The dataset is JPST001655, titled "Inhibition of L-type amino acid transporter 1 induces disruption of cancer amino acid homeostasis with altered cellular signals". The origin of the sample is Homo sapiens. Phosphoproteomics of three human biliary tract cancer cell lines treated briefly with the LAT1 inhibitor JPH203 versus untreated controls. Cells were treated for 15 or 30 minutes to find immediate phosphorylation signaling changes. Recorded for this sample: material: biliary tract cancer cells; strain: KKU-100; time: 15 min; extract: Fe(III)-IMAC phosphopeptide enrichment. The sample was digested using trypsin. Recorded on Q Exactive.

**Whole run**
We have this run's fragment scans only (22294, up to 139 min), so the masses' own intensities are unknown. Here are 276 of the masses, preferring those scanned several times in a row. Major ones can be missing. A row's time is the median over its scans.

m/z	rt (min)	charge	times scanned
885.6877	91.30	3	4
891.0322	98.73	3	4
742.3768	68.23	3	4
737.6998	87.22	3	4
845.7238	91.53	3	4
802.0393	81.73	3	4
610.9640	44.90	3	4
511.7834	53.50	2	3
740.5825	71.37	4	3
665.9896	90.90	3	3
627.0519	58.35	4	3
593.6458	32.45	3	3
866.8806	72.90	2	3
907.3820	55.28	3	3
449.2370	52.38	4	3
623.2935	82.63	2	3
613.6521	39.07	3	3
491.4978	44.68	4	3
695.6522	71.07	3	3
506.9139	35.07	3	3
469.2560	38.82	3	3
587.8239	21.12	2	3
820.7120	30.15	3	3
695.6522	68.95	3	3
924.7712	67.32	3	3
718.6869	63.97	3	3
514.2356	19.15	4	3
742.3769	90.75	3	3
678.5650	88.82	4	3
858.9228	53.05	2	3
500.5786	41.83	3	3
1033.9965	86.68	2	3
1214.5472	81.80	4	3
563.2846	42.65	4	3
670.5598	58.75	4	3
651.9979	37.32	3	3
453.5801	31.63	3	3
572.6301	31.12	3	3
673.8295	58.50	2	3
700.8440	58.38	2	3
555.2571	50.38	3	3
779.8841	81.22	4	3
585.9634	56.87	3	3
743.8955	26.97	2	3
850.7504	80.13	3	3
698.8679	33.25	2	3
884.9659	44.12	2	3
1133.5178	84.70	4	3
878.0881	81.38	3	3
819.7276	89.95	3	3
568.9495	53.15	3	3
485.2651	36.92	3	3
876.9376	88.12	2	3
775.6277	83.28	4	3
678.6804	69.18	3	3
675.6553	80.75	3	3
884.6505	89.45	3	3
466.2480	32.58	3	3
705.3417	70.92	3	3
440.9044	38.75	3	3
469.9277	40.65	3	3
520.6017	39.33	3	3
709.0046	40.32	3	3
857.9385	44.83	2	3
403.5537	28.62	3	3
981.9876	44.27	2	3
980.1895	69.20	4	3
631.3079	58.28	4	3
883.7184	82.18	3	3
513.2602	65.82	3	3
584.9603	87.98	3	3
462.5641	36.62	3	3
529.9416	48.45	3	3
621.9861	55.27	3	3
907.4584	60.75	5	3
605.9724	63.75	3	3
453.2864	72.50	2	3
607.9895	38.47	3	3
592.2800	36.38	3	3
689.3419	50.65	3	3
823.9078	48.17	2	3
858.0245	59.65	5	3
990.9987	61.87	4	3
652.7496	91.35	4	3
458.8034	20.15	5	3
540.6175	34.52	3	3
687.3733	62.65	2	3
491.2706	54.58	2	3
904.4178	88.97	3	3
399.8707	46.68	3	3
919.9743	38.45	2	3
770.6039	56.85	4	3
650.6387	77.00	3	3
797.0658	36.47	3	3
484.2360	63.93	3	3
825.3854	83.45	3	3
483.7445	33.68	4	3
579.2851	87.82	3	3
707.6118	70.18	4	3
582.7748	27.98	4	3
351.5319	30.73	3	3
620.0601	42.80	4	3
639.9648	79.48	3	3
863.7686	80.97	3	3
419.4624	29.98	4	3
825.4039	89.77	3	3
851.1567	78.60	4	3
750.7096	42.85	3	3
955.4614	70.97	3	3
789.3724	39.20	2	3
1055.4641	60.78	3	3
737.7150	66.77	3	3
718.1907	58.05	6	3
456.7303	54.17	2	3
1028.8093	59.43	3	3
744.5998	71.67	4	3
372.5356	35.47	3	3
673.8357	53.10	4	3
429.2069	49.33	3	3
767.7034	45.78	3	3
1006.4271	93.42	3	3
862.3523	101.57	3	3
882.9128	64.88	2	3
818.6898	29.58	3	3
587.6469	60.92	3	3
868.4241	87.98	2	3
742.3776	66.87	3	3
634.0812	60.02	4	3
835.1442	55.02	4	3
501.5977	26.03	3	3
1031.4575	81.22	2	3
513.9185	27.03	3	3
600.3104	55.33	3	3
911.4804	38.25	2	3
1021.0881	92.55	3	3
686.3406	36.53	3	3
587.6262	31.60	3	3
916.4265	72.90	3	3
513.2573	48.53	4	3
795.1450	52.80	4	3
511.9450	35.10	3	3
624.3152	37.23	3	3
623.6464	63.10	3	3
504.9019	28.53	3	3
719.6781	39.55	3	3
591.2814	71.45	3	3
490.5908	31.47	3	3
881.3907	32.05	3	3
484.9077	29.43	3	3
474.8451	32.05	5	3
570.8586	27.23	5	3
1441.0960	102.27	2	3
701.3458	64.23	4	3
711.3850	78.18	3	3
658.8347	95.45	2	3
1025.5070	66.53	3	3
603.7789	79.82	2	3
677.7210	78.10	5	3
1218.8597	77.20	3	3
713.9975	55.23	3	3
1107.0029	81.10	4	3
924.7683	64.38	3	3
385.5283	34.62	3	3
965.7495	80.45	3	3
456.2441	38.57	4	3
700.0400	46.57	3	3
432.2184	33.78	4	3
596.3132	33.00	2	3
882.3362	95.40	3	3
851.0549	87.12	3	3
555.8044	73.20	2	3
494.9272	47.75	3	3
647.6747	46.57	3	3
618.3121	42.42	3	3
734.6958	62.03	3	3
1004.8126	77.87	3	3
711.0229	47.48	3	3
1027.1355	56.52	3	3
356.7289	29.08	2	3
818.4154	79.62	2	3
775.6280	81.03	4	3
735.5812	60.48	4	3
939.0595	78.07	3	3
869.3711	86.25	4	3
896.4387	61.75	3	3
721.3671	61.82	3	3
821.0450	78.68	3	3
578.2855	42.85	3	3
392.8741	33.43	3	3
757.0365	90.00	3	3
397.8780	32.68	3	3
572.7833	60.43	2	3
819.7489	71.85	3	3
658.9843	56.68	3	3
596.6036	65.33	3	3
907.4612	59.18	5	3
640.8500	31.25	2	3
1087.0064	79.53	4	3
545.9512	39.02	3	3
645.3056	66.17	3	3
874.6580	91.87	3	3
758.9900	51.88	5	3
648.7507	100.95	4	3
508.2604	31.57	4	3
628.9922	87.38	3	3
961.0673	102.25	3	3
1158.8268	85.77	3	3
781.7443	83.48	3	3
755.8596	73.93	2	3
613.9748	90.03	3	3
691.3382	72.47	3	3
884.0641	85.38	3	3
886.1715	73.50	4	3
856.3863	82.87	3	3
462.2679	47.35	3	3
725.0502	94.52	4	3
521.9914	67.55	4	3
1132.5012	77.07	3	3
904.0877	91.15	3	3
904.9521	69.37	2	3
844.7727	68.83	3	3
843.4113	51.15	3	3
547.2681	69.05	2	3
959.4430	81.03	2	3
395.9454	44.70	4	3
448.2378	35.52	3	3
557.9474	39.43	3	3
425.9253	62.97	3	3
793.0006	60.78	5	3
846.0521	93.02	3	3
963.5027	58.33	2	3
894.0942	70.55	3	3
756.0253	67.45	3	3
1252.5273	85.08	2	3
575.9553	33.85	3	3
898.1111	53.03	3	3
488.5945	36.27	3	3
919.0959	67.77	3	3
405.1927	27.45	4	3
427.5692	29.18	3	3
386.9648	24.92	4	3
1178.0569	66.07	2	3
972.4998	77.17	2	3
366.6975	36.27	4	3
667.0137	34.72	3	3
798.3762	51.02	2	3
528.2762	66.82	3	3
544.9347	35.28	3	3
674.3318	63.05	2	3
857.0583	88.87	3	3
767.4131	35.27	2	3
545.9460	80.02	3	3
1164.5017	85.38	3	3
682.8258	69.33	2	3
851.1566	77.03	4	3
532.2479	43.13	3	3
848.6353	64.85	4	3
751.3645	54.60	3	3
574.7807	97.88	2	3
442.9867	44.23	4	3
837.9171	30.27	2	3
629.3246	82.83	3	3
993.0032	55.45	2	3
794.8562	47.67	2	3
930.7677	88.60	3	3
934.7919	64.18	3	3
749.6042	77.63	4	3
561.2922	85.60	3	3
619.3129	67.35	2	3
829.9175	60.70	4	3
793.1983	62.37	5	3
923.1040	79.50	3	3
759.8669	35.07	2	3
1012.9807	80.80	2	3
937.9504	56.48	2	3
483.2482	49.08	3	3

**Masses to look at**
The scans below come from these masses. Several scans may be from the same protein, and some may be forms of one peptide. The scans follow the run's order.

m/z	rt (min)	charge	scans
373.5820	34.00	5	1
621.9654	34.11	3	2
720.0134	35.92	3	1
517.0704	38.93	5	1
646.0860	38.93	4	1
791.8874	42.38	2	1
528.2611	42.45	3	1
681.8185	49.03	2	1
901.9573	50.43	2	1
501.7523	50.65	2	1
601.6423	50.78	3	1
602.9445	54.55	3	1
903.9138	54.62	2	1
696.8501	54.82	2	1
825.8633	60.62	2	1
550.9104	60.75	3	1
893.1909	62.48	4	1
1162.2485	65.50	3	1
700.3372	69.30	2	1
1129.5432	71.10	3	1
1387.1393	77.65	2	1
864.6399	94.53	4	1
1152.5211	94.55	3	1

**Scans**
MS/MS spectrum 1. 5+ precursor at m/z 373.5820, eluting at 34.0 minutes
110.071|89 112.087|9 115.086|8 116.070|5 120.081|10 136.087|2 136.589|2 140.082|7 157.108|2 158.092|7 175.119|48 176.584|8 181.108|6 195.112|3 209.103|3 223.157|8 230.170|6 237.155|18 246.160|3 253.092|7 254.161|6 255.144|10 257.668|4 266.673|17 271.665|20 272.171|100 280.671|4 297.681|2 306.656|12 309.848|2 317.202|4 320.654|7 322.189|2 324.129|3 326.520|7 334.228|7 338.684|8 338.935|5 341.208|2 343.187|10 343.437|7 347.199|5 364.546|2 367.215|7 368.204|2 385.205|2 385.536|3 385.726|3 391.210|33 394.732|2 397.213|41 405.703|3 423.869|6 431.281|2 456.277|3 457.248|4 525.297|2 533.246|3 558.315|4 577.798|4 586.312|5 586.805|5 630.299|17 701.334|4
Candidate: (tmt)-SRS(ph)PNRFDAHDPR
Reliability: confident
Source protein: Msx2-interacting protein (SPEN, Q96T58)
Matched peaks:
y1 175.119
y2 272.171
y2++ 136.589
b1 317.202
b2++ 237.155
b3++ 320.654
b8+++ 423.869
y1-H2O 157.108
y1-NH3 158.092
y2-H2O 254.161
y2-NH3 255.144
b2-NH3 456.277
b3-H3PO4++ 271.665
b8-H3PO4++ 586.312
int AH-CO 181.108
int AH 209.103
int HD 253.092
int DAH 324.129
int PNR 368.204
int NRFD 533.246
int PNRFD 630.299
int PNRFDA 701.334
imm H 110.071
imm R-NH3 112.087
imm F 120.081
whole tag 230.170

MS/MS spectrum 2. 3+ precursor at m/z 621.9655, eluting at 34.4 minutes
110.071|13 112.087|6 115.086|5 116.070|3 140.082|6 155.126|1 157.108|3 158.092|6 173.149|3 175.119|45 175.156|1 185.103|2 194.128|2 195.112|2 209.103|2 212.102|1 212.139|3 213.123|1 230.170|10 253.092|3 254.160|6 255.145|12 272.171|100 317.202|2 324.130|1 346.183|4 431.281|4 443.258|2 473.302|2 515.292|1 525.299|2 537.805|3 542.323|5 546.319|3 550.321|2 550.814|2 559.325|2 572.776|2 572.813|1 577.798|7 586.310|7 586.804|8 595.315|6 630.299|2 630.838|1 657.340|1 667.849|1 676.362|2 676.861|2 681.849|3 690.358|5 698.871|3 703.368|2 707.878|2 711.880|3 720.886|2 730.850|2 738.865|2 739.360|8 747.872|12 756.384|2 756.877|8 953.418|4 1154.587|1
The same neutral mass as scan 1, in a different charge state and at about the same time. Shared peaks include that scan's b1, y1 and y2.
Candidate: (tmt)-SRS(ph)PNRFDAHDPR
Reliability: confident
Source protein: Msx2-interacting protein (SPEN, Q96T58)
Matched peaks:
y1 175.119
y2 272.171
b1 317.202
b2 473.302
y1-H2O 157.108
y1-NH3 158.092
y2-H2O 254.160
y2-NH3 255.145
b3-H3PO4 542.323
b8-H3PO4++ 586.310
b10-H3PO4++ 690.358
b11-H3PO4++ 747.872
int AH 209.103
int PN 212.102
int HD 253.092
int DAH 324.130
int PNRFD 630.299
imm H 110.071
imm R-NH3 112.087
whole tag 230.170

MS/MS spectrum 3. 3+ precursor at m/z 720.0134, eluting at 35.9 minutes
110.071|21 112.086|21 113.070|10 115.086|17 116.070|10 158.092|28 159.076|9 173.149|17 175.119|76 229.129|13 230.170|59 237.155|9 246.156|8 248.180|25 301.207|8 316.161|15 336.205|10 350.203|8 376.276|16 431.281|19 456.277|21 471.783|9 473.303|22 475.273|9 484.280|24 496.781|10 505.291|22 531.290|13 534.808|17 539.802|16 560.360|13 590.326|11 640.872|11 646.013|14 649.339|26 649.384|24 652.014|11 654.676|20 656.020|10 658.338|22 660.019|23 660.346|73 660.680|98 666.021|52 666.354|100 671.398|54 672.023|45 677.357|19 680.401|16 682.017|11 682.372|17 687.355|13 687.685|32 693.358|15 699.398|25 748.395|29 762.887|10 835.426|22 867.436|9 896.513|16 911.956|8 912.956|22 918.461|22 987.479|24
Candidate: (tmt)-SRPEPGRS(ph)M(ox)SASSGLSAR
Reliability: probable
Source protein: Serine/threonine-protein kinase MRCK alpha (CDC42BPA, Q5VT25)
Matched peaks:
y1 175.119
y2 246.156
y6 590.326
y7 677.357
y8 748.395
y9 835.426
b2 473.303
b2++ 237.155
b4 699.398
b4++ 350.203
b7++ 505.291
y1-NH3 158.092
y2-NH3 229.129
y3-NH3 316.161
y10-CH4SO 918.461
b2-NH3 456.277
b4-NH3 682.372
b7-NH3++ 496.781
b8-H3PO4++ 539.802
precursor-H3PO4+++ 687.355
imm R-NH3 112.086
whole tag 230.170

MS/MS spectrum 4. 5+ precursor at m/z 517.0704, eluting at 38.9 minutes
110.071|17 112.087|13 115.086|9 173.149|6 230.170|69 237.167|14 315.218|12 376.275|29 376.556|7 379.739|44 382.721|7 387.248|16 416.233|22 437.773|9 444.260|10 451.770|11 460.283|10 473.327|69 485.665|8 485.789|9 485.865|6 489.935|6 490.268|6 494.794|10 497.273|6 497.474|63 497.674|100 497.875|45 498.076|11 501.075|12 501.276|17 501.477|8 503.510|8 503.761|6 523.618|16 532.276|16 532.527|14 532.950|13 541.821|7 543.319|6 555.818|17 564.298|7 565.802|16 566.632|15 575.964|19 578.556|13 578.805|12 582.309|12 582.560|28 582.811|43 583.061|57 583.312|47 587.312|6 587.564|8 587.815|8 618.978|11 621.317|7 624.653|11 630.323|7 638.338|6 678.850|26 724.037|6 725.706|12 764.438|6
Candidate: (tmt)-ADK(tmt)ES(ph)RPENEEERPK(tmt)
Reliability: confident
Source protein: Protein XRP2 (RP2, O75695)
Matched peaks:
y1 376.275
y2 473.327
y2++ 237.167
y3++ 315.218
y4++ 379.739
y5++ 444.260
y7++ 565.802
y8++ 630.323
y9++ 678.850
b2 416.233
b3++ 387.248
b4++ 451.770
y8-H2O++ 621.317
precursor-H3PO4^5 497.474
imm R-NH3 112.087
whole tag 230.170
precursor-H3PO4^5 13C 497.674
precursor-H3PO4^5 13C2 497.875
precursor-H3PO4^5 13C3 498.076

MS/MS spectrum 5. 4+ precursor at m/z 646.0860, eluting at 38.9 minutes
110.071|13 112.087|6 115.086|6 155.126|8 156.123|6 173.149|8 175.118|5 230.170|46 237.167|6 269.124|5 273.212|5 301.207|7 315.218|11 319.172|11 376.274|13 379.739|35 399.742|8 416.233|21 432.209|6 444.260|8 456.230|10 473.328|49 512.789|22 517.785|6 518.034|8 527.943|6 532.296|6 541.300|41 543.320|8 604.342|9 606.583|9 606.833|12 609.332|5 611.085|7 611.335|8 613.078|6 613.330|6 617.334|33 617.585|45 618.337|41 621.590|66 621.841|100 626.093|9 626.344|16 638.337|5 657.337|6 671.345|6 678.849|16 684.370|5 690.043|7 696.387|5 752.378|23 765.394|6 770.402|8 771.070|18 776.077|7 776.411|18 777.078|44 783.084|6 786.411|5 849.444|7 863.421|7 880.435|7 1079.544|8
The same neutral mass as scan 4, in a different charge state and at about the same time. The peaks in common include that scan's b2, y1, y2, y2++, y3++, y4++, y5++ and y9++.
Candidate: (tmt)-ADK(tmt)ES(ph)RPENEEERPK(tmt)
Reliability: confident
Source protein: Protein XRP2 (RP2, O75695)
Matched peaks:
y1 376.274
y2 473.328
y2++ 237.167
y3++ 315.218
y4++ 379.739
y5++ 444.260
y9++ 678.849
b1 301.207
b2 416.233
a1 273.212
precursor-H3PO4++++ 621.590
imm R-NH3 112.087
whole tag 230.170
precursor-H3PO4++++ 13C 621.841

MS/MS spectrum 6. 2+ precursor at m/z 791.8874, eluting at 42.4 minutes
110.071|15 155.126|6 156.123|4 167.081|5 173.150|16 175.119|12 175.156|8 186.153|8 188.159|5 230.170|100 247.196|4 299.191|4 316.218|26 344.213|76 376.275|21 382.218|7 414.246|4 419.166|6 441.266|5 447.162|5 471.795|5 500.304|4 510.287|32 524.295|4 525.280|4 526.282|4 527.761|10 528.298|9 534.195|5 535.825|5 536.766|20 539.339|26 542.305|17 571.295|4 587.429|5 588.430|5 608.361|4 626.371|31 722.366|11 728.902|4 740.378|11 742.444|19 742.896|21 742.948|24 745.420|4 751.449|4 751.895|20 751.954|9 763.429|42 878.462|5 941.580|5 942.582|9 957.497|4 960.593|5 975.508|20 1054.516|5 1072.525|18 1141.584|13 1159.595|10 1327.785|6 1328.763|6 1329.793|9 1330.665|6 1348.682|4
Candidate: (tmt)-NPS(ph)PDHSYK(tmt)
Reliability: confident
Source protein: U2 small nuclear ribonucleoprotein auxiliary factor 35 kDa subunit-related protein 2 (ZRSR2, Q15696)
Matched peaks:
y1 376.275
y2 539.339
y3 626.371
y4 763.429
y4++ 382.218
y5 878.462
y6 975.508
b1 344.213
b2 441.266
y3-H2O 608.361
y4-H2O 745.420
y6-H2O 957.497
y8-H3PO4 1141.584
y8-H3PO4++ 571.295
b3-H3PO4 510.287
b5-H3PO4 722.366
a1 316.218
precursor-H3PO4++ 742.896
imm H 110.071
whole tag 230.170

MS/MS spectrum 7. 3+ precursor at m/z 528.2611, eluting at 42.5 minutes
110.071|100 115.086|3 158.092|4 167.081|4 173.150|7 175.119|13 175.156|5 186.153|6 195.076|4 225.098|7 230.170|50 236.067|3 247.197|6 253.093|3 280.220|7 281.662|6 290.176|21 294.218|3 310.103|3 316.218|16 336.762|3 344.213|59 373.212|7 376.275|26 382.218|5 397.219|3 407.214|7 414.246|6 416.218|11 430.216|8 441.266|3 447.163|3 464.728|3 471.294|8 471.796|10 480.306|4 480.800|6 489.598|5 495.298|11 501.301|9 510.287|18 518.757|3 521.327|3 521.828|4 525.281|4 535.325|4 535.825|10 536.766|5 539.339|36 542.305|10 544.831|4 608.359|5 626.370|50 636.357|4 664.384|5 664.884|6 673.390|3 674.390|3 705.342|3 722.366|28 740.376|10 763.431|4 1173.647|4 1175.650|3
Same neutral mass as scan 6, at another charge and at about the same time. Shared peaks include that scan's b1, b2, y1, y2, y3, y4 and y4++.
Candidate: (tmt)-NPS(ph)PDHSYK(tmt)
Reliability: confident
Source protein: U2 small nuclear ribonucleoprotein auxiliary factor 35 kDa subunit-related protein 2 (ZRSR2, Q15696)
Matched peaks:
y1 376.275
y2 539.339
y3 626.370
y4 763.431
y4++ 382.218
b1 344.213
b2 441.266
y2-H2O 521.327
y3-H2O 608.359
y4-H2O++ 373.212
b3-H3PO4 510.287
b5-H3PO4 722.366
b6-H3PO4++ 430.216
a1 316.218
int HS 225.098
int DH 253.093
imm H 110.071
whole tag 230.170

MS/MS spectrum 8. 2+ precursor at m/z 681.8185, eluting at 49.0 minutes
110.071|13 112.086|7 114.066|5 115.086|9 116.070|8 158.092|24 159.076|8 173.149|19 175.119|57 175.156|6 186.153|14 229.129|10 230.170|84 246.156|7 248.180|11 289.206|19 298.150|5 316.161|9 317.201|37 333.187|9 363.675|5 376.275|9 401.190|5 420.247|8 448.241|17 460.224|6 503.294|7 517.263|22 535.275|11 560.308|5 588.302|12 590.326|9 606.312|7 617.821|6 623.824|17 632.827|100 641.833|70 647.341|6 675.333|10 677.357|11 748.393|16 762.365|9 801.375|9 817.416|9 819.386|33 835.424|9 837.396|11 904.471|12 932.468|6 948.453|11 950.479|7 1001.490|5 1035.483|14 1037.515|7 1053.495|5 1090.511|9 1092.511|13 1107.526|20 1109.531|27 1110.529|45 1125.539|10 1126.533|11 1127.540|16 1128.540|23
Against scan 3, the neutral mass is about 795.40 Da lighter. Shared peaks include scan 3's y1, y2, y6, y7 and y8.
Candidate: (tmt)-SMS(ph)ASSGLSAR
Reliability: probable
Could also be: (tmt)-SMSAS(ph)SGLSAR (unlikely)
The site of the modification is ambiguous.
Source protein: Serine/threonine-protein kinase MRCK alpha (CDC42BPA, Q5VT25)
Matched peaks (best match):
y1 175.119
y2 246.156
y3 333.187
y5 503.294
y6 590.326
y7 677.357
y8 748.393
b1 317.201
b2 448.241
y1-NH3 158.092
y2-NH3 229.129
y3-NH3 316.161
y9-H3PO4 817.416
y10-H3PO4 948.453
b3-H3PO4 517.263
b4-H3PO4 588.302
b5-H3PO4 675.333
b6-H3PO4 762.365
b7-H3PO4 819.386
b8-H3PO4 932.468
a1 289.206
a2 420.247
precursor-H3PO4++ 632.827
int AS 159.076
imm R-NH3 112.086
whole tag 230.170

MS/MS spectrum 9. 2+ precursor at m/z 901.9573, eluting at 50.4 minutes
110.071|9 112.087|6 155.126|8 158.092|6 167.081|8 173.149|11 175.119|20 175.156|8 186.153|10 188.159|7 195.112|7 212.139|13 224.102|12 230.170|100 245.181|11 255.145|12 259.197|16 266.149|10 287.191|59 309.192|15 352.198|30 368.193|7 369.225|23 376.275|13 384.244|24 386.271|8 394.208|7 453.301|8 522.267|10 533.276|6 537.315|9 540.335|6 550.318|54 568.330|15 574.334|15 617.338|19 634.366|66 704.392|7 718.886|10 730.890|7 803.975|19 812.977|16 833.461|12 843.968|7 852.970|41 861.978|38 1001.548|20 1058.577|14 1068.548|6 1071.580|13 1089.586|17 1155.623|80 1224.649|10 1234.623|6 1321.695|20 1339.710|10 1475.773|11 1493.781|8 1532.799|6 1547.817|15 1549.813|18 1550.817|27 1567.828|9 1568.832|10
Candidate: (tmt)-GPPS(ph)PGPAAQPPAPPR
Reliability: confident
Source protein: Selenoprotein N (SELENON, Q9NZV5)
Matched peaks:
y1 175.119
y3 369.225
y5 537.315
y6 634.366
y8 833.461
y10 1001.548
y11 1058.577
y12 1155.623
b1 287.191
b2 384.244
y1-NH3 158.092
y2-NH3 255.145
y3-NH3 352.198
y6-NH3 617.338
y13-H3PO4 1224.649
y14-H3PO4 1321.695
b4-H3PO4 550.318
b6-H3PO4 704.392
b10-H3PO4 1071.580
a1 259.197
a3 453.301
precursor-H3PO4++ 852.970
int PP 195.112
int PPA 266.149
int PAAQ 368.193
int AQPP 394.208
int PGPAAQ 522.267
imm R-NH3 112.087
whole tag 230.170

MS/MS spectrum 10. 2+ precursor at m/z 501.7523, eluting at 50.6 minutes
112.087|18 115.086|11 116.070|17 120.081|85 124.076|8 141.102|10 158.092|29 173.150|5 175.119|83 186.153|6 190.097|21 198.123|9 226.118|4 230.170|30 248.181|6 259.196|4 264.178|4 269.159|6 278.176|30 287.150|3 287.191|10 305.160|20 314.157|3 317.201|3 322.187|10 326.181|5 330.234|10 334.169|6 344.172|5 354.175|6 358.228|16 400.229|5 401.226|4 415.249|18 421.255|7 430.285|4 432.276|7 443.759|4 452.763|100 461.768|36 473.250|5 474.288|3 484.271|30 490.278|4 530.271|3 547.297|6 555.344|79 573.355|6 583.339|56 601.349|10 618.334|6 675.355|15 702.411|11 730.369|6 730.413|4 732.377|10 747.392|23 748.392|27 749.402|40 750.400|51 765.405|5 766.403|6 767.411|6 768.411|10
Candidate: (tmt)-GAGS(ph)VFR
Reliability: confident
Source protein: Large ribosomal subunit protein uL2 (RPL8, P62917)
Matched peaks:
y1 175.119
y2 322.187
y3 421.255
b1 287.191
b2 358.228
b3 415.249
y1-NH3 158.092
y2-NH3 305.160
y4-H3PO4 490.278
y5-H3PO4 547.297
y6-H3PO4 618.334
b4-H3PO4 484.271
b5-H3PO4 583.339
b6-H3PO4 730.413
a1 259.196
a2 330.234
precursor-H3PO4++ 452.763
imm R-NH3 112.087
imm F 120.081
whole tag 230.170

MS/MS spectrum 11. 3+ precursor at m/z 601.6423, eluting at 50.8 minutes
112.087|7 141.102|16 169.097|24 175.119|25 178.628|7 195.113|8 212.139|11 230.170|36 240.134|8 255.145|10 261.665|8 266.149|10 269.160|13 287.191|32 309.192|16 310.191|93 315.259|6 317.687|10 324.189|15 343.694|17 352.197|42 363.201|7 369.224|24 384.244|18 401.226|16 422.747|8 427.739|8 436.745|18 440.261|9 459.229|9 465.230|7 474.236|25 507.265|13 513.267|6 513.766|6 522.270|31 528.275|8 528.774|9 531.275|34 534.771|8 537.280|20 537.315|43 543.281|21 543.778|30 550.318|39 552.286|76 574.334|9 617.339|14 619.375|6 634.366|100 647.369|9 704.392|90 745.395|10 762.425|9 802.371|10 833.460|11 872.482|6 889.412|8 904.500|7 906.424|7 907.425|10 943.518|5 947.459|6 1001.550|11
Same neutral mass as scan 9, in a different charge state and at about the same time. The peaks in common include scan 9's b1, b2, y1, y3, y5, y6, y8 and y10.
Candidate: (tmt)-GPPS(ph)PGPAAQPPAPPR
Reliability: confident
Source protein: Selenoprotein N (SELENON, Q9NZV5)
Matched peaks:
y1 175.119
y3 369.224
y4 440.261
y5 537.315
y5++ 269.160
y6 634.366
y6++ 317.687
y7 762.425
y8 833.460
y9 904.500
y10 1001.550
b1 287.191
b2 384.244
b6 802.371
y2-NH3 255.145
y3-NH3 352.197
y6-NH3 617.339
y7-NH3 745.395
b4-H3PO4 550.318
b5-H3PO4 647.369
b6-H3PO4 704.392
b8-H3PO4 872.482
b9-H3PO4 943.518
int PA-CO 141.102
int PA 169.097
int PP 195.113
int PAA 240.134
int PPA 266.149
int PPAP 363.201
int PGPAAQ 522.270
imm R-NH3 112.087
whole tag 230.170

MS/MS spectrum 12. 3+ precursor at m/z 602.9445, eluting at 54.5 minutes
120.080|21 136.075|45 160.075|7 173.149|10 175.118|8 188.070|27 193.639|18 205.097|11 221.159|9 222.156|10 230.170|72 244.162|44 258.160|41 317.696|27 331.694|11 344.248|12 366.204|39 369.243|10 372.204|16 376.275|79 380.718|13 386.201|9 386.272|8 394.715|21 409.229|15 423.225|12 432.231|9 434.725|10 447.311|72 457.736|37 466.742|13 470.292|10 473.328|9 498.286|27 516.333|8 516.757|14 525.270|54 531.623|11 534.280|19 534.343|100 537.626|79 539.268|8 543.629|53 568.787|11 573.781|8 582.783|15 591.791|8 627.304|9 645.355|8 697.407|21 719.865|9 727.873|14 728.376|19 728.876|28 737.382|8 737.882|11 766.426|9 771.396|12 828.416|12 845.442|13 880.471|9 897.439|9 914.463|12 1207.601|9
Candidate: (tmt)-REFS(ph)GGS(ph)YSAK(tmt)
Reliability: probable
Source protein: Serine/threonine-protein kinase MRCK alpha (CDC42BPA, Q5VT25)
Matched peaks:
y1 376.275
y2 447.311
y3 534.343
y4 697.407
b1 386.272
b1++ 193.639
b2++ 258.160
b3++ 331.694
y3-H2O 516.333
y5-H3PO4 766.426
y7-H3PO4 880.471
b2-NH3 498.286
b3-NH3 645.355
b4-H3PO4++ 366.204
b5-H3PO4++ 394.715
b6-H3PO4 845.442
b6-H3PO4++ 423.225
imm F 120.080
imm Y 136.075
whole tag 230.170

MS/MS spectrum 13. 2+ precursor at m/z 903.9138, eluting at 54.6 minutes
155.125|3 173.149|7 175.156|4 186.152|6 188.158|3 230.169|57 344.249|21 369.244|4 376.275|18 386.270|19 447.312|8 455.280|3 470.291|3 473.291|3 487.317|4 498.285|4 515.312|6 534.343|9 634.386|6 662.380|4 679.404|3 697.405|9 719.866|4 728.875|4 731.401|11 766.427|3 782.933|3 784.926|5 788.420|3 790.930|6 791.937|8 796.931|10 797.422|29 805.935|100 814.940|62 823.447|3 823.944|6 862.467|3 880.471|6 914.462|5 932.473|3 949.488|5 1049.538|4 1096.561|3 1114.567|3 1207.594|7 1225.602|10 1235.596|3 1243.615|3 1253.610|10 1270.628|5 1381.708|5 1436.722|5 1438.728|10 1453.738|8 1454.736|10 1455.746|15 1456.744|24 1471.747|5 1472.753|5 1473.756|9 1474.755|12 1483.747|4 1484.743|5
Same neutral mass as scan 12, in a different charge state and at about the same time. The peaks in common include that scan's b1, y1, y2, y3 and y4.
Candidate: (tmt)-REFS(ph)GGS(ph)YSAK(tmt)
Reliability: probable
Source protein: Serine/threonine-protein kinase MRCK alpha (CDC42BPA, Q5VT25)
Matched peaks:
y1 376.275
y2 447.312
y3 534.343
y4 697.405
b1 386.270
b2 515.312
b3 662.380
y5-H3PO4 766.427
y6-H3PO4 823.447
y7-H3PO4 880.471
b2-NH3 498.285
b4-H3PO4 731.401
b5-H3PO4 788.420
a2 487.317
a3 634.386
whole tag 230.169

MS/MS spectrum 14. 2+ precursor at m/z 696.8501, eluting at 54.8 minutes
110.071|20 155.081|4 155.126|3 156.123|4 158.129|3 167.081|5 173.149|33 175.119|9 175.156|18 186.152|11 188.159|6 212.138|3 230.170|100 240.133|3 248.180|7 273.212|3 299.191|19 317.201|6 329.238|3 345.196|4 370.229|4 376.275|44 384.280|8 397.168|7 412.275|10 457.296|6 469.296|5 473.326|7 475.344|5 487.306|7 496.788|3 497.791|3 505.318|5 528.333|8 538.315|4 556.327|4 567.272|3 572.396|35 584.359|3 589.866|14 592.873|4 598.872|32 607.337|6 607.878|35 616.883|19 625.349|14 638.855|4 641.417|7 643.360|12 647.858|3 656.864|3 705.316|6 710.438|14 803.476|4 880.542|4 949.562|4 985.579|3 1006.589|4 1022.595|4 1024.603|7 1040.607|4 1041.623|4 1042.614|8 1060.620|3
Candidate: (tmt)-S(ph)LGSS(ph)PVK(tmt)
Reliability: probable
Source protein: Retroelement silencing factor 1 (RESF1, Q9HCM1)
Matched peaks:
y1 376.275
y2 475.344
y3 572.396
b1 397.168
b3 567.272
y4-H3PO4 641.417
b2-H3PO4 412.275
b3-H3PO4 469.296
b4-H3PO4 556.327
precursor-H3PO4++ 647.858
whole tag 230.170

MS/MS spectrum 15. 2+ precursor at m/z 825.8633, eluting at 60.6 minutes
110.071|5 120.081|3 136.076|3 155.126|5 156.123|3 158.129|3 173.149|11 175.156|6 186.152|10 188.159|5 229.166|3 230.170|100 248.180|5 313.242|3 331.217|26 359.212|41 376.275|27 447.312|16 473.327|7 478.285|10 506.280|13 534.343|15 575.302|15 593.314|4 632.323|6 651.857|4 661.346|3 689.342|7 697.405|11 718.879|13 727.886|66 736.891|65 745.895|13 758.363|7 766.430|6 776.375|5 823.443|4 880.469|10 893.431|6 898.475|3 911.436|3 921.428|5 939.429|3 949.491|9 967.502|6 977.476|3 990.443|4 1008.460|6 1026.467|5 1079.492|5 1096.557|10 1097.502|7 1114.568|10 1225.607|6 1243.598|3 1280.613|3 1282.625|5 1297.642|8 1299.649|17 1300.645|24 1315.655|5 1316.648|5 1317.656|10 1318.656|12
Compared with scan 12, this peptide measures about 156.10 Da lighter. Shared peaks include scan 12's y1, y2, y3 and y4.
Candidate: (tmt)-EFS(ph)GGS(ph)YSAK(tmt)
Reliability: probable
Source protein: Serine/threonine-protein kinase MRCK alpha (CDC42BPA, Q5VT25)
Matched peaks:
y1 376.275
y2 447.312
y3 534.343
y4 697.405
y6 921.428
b1 359.212
b2 506.280
y5-H3PO4 766.430
y6-H3PO4 823.443
y7-H3PO4 880.469
b3-H3PO4 575.302
b4-H3PO4 632.323
b5-H3PO4 689.342
a1 331.217
a2 478.285
imm F 120.081
imm Y 136.076
whole tag 230.170

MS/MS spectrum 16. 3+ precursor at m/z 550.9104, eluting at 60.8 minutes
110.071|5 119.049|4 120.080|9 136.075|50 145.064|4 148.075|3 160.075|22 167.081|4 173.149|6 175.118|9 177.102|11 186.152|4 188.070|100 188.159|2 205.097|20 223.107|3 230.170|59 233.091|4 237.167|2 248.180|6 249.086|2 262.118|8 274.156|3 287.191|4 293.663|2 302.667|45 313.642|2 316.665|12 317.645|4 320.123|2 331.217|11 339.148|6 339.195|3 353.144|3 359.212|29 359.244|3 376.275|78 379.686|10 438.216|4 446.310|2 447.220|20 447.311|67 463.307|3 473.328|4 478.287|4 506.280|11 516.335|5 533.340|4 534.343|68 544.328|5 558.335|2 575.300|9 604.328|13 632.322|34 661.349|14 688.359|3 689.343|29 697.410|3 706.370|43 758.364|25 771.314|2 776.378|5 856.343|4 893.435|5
Same neutral mass as scan 15, at another charge and at about the same time. Recurring here: scan 15's b1, b2, y1, y2, y3 and y4.
Candidate: (tmt)-EFS(ph)GGS(ph)YSAK(tmt)
Reliability: likely
Could also be: (tmt)-EFS(ph)GGSY(ph)SAK(tmt) (unlikely)
The site of the modification is ambiguous.
Source protein: Serine/threonine-protein kinase MRCK alpha (CDC42BPA, Q5VT25)
Matched peaks (best match):
y1 376.275
y2 447.311
y3 534.343
y4 697.410
b1 359.212
b2 506.280
y1-NH3 359.244
y3-H2O 516.335
b3-H3PO4 575.300
b4-H3PO4 632.322
b5-H3PO4 689.343
b6-H3PO4 856.343
a1 331.217
a2 478.287
imm F 120.080
imm Y 136.075
whole tag 230.170

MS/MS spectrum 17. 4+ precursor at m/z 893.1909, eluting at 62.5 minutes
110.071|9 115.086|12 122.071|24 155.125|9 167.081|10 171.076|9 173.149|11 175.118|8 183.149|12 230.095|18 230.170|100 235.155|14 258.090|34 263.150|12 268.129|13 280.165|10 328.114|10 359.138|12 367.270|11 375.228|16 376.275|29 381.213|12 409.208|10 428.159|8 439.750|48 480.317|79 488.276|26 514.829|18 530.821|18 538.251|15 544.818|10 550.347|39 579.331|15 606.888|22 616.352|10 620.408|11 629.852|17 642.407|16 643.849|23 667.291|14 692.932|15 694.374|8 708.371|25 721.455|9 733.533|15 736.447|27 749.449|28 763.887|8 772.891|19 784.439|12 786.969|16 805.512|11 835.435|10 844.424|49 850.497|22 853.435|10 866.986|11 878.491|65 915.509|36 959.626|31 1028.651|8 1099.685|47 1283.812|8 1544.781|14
Candidate: not identified

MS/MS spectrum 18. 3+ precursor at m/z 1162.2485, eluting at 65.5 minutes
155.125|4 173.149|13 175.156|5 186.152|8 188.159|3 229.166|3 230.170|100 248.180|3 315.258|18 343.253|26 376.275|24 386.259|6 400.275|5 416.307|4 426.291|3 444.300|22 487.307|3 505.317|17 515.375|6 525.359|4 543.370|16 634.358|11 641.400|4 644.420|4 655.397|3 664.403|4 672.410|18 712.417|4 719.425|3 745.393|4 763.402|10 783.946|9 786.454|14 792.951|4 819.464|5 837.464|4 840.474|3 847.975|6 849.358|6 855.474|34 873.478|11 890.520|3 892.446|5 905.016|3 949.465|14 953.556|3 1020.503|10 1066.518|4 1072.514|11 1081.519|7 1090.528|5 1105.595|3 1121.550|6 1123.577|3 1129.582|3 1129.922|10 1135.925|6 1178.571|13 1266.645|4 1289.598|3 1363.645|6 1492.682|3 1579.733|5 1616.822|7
Candidate: (tmt)-LTVENS(ph)PK(tmt)QEAGISEGQGTAGEEEEK(tmt)
Reliability: confident
Source protein: Density-regulated protein (DENR, O43583)
Matched peaks:
y1 376.275
y2 505.317
y3 634.358
y4 763.402
y5 892.446
y6 949.465
y7 1020.503
y8 1121.550
y9 1178.571
y11 1363.645
y12 1492.682
y13 1579.733
y20++ 1266.645
b1 343.253
b2 444.300
b3 543.370
b4 672.410
b5 786.454
y2-H2O 487.307
y4-H2O 745.393
y10-NH3 1289.598
b2-H2O 426.291
b3-H2O 525.359
b6-H3PO4 855.474
b8-H3PO4++ 655.397
b9-H3PO4++ 719.425
b10-H3PO4++ 783.946
b11-H3PO4++ 819.464
b12-H3PO4++ 847.975
a1 315.258
a2 416.307
a3 515.375
a4 644.420
precursor-H3PO4+++ 1129.582
int PK(tmt)QE 712.417
int PK(tmt)QEAG 840.474
whole tag 230.170
precursor-H3PO4+++ 13C 1129.922

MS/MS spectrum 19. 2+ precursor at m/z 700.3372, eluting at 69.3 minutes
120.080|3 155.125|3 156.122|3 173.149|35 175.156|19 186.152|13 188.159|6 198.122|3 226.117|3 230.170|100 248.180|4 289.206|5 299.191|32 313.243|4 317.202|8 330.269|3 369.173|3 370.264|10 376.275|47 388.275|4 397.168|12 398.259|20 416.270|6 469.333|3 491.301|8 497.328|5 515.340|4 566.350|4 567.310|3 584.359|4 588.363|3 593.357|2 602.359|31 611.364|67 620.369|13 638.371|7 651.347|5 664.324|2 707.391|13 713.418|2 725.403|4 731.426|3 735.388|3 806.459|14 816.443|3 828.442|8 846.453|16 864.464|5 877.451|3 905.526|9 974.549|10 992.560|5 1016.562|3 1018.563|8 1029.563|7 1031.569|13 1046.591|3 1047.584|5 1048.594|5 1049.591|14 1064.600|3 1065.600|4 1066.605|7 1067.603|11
Candidate: (tmt)-S(ph)VVS(ph)FDK(tmt)
Reliability: confident
Source protein: Scaffold attachment factor B1 (SAFB, Q15424)
Matched peaks:
y1 376.275
y2 491.301
y3 638.371
b1 397.168
y3-H2O 620.369
y4-H3PO4 707.391
y5-H3PO4 806.459
y6-H3PO4 905.526
b2-H3PO4 398.259
b3-H3PO4 497.328
b4-H3PO4 664.324
a1 369.173
a3 567.310
precursor-H3PO4++ 651.347
imm F 120.080
whole tag 230.170

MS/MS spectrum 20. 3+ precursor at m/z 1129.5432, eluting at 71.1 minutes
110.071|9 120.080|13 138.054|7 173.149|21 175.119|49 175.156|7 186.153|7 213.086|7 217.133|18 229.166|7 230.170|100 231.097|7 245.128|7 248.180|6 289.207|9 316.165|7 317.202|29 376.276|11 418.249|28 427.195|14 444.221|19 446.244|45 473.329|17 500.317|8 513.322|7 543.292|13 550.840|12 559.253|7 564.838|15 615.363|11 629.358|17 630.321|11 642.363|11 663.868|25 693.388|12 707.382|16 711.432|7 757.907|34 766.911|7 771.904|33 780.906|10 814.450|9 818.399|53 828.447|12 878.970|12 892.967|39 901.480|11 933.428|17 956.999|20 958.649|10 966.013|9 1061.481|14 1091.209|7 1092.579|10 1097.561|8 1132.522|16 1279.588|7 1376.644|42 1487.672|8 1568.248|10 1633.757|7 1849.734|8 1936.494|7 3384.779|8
Candidate: (tmt)-SEPVK(tmt)EES(ph)SELEQPFAQDTSSVGPDR
Reliability: probable
Could also be: (tmt)-SEPVK(tmt)EESS(ph)ELEQPFAQDTSSVGPDR (unlikely)
The site of the modification is ambiguous.
Source protein: Scaffold attachment factor B1 (SAFB, Q15424) (or a close relative)
Matched peaks (best match):
y1 175.119
y4 444.221
y6 630.321
y8 818.399
y9 933.428
y10 1061.481
y11 1132.522
y12 1279.588
y13 1376.644
y15 1633.757
b1 317.202
b2 446.244
b3 543.292
b4 642.363
b5++ 500.317
b6++ 564.838
b7++ 629.358
y4-NH3 427.195
y14-NH3 1487.672
b8-H3PO4++ 663.868
b9-H3PO4++ 707.382
b10-H3PO4++ 771.904
b11-H3PO4++ 828.447
b12-H3PO4++ 892.967
b13-H3PO4++ 956.999
a1 289.207
a2 418.249
int PD 213.086
int PF-CO 217.133
int PF 245.128
int PFA 316.165
int PFAQD 559.253
imm F 120.080
whole tag 230.170

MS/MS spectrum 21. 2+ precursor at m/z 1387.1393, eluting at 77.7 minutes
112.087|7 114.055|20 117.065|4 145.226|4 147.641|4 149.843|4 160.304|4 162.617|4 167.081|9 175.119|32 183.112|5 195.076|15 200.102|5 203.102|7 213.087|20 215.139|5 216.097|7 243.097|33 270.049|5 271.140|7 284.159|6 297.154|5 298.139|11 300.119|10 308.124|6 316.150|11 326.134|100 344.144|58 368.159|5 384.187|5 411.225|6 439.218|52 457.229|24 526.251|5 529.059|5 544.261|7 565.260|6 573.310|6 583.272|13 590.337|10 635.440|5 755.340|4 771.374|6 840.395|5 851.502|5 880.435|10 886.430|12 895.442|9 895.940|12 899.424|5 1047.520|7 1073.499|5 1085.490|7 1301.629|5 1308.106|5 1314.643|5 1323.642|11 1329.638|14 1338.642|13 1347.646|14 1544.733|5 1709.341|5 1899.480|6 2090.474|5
Candidate: (ac)-AETLSGLGDSGAAGAAALSSAS(ph)SETGTRR
Reliability: unlikely
Could also be: (ac)-AETLSGLGDSGAAGAAALSSASS(ph)ETGTRR (unlikely); (ac)-AETLSGLGDSGAAGAAALSS(ph)ASSETGTRR (unlikely)
The site of the modification is ambiguous.
Source protein: Scaffold attachment factor B1 (SAFB, Q15424)
Matched peaks (best match):
y1 175.119
y5 590.337
b1 114.055
b2 243.097
b3 344.144
b4 457.229
b5 544.261
y5-NH3 573.310
y20-H3PO4++ 895.442
b3-H2O 326.134
b4-H2O 439.218
b5-H2O 526.251
b6-H2O 583.272
a3 316.150
int GAA 200.102
int TL 215.139
int SGA 216.097
int AAGA 271.140
imm R-NH3 112.087
y20-H3PO4++ 13C 895.940

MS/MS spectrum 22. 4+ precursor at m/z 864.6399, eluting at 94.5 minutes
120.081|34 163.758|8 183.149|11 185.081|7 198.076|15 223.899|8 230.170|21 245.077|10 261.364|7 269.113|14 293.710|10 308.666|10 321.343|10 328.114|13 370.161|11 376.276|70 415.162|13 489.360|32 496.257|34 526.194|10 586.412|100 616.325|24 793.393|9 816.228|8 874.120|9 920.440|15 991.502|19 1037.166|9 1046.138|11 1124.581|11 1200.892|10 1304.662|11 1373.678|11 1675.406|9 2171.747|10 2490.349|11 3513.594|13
Candidate: (tmt)-RDDFLDLAES(ph)PNASDTEC(cam)S(ph)DEIPLK(tmt)
Reliability: unlikely
Could also be: (tmt)-RDDFLDLAES(ph)PNAS(ph)DTEC(cam)SDEIPLK(tmt) (unlikely); (tmt)-RDDFLDLAES(ph)PNASDT(ph)EC(cam)SDEIPLK(tmt) (unlikely)
The site of the modification is ambiguous.
Source protein: GRAM domain-containing protein 4 (GRAMD4, Q6IC98), if the peptide is right
Matched peaks (best match):
y1 376.276
y2 489.360
y3 586.412
y3++ 293.710
b3 616.325
b3++ 308.666
b6 991.502
b6++ 496.257
b9 1304.662
b10-H3PO4 1373.678
int DE 245.077
imm F 120.081
whole tag 230.170

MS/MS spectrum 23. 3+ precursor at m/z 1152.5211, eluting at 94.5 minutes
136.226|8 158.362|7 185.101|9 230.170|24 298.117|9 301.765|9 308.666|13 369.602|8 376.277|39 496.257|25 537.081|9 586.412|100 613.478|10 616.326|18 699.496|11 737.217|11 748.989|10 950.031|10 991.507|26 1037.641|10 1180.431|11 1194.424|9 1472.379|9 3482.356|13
Candidate: (tmt)-RDDFLDLAES(ph)PNASDTEC(cam)S(ph)DEIPLK(tmt)
Reliability: unlikely
Could also be: (tmt)-RDDFLDLAES(ph)PNAS(ph)DTEC(cam)SDEIPLK(tmt) (unlikely); (tmt)-RDDFLDLAES(ph)PNASDT(ph)EC(cam)SDEIPLK(tmt) (unlikely); (tmt)-RDDFLDLAESPNAS(ph)DTEC(cam)S(ph)DEIPLK(tmt) (unlikely)
The site of the modification is ambiguous.
Source protein: GRAM domain-containing protein 4 (GRAMD4, Q6IC98), if the peptide is right
Matched peaks (best match):
y1 376.277
y3 586.412
y4 699.496
b3 616.326
b3++ 308.666
b6 991.507
b6++ 496.257
whole tag 230.170

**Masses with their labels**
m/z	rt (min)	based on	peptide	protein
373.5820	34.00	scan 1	(tmt)-SRS(ph)PNRFDAHDPR	SPEN
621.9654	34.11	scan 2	(tmt)-SRS(ph)PNRFDAHDPR	SPEN
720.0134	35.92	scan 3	(tmt)-SRPEPGRS(ph)M(ox)SASSGLSAR	CDC42BPA
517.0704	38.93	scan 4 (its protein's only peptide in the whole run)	(tmt)-ADK(tmt)ES(ph)RPENEEERPK(tmt)	RP2 (rests on one peptide)
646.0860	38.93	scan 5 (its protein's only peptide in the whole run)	(tmt)-ADK(tmt)ES(ph)RPENEEERPK(tmt)	RP2 (rests on one peptide)
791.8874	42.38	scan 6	(tmt)-NPS(ph)PDHSYK(tmt)	ZRSR2
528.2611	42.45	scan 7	(tmt)-NPS(ph)PDHSYK(tmt)	ZRSR2
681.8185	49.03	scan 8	(tmt)-SMS(ph)ASSGLSAR (site uncertain)	CDC42BPA
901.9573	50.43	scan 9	(tmt)-GPPS(ph)PGPAAQPPAPPR	SELENON
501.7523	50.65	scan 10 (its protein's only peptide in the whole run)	(tmt)-GAGS(ph)VFR	RPL8 (rests on one peptide)
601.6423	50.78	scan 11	(tmt)-GPPS(ph)PGPAAQPPAPPR	SELENON
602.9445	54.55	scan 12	(tmt)-REFS(ph)GGS(ph)YSAK(tmt)	CDC42BPA
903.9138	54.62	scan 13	(tmt)-REFS(ph)GGS(ph)YSAK(tmt)	CDC42BPA
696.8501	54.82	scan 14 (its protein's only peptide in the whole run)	(tmt)-S(ph)LGSS(ph)PVK(tmt)	RESF1 (rests on one peptide)
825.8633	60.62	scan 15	(tmt)-EFS(ph)GGS(ph)YSAK(tmt)	CDC42BPA
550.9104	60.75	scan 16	(tmt)-EFS(ph)GGS(ph)YSAK(tmt) (site uncertain)	CDC42BPA
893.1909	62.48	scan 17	no label	-
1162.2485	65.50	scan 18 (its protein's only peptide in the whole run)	(tmt)-LTVENS(ph)PK(tmt)QEAGISEGQGTAGEEEEK(tmt)	DENR (rests on one peptide)
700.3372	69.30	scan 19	(tmt)-S(ph)VVS(ph)FDK(tmt)	SAFB
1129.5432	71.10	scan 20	(tmt)-SEPVK(tmt)EES(ph)SELEQPFAQDTSSVGPDR (site uncertain)	SAFB (or a close relative)
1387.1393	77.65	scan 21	(ac)-AETLSGLGDSGAAGAAALSSAS(ph)SETGTRR (site uncertain)	SAFB
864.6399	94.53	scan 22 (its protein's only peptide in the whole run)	(tmt)-RDDFLDLAES(ph)PNASDTEC(cam)S(ph)DEIPLK(tmt) (only a guess)	GRAMD4, if the peptide is right (rests on one peptide)
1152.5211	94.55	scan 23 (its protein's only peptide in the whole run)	(tmt)-RDDFLDLAES(ph)PNASDTEC(cam)S(ph)DEIPLK(tmt) (only a guess)	GRAMD4, if the peptide is right (rests on one peptide)

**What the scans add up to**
- Scans 3, 8, 12, 13, 15 and 16: 4 peptides of Serine/threonine-protein kinase MRCK alpha (CDC42BPA, Q5VT25). These scans cover residues 1620-1637 and 1648-1658 of its 1732 residues.
- Scans 19, 20 and 21: 3 peptides of Scaffold attachment factor B1 (SAFB, Q15424). These scans cover residues 2-30, 227-252 and 601-607 of its 915 residues. 1 of the peptides could also come from a close relative.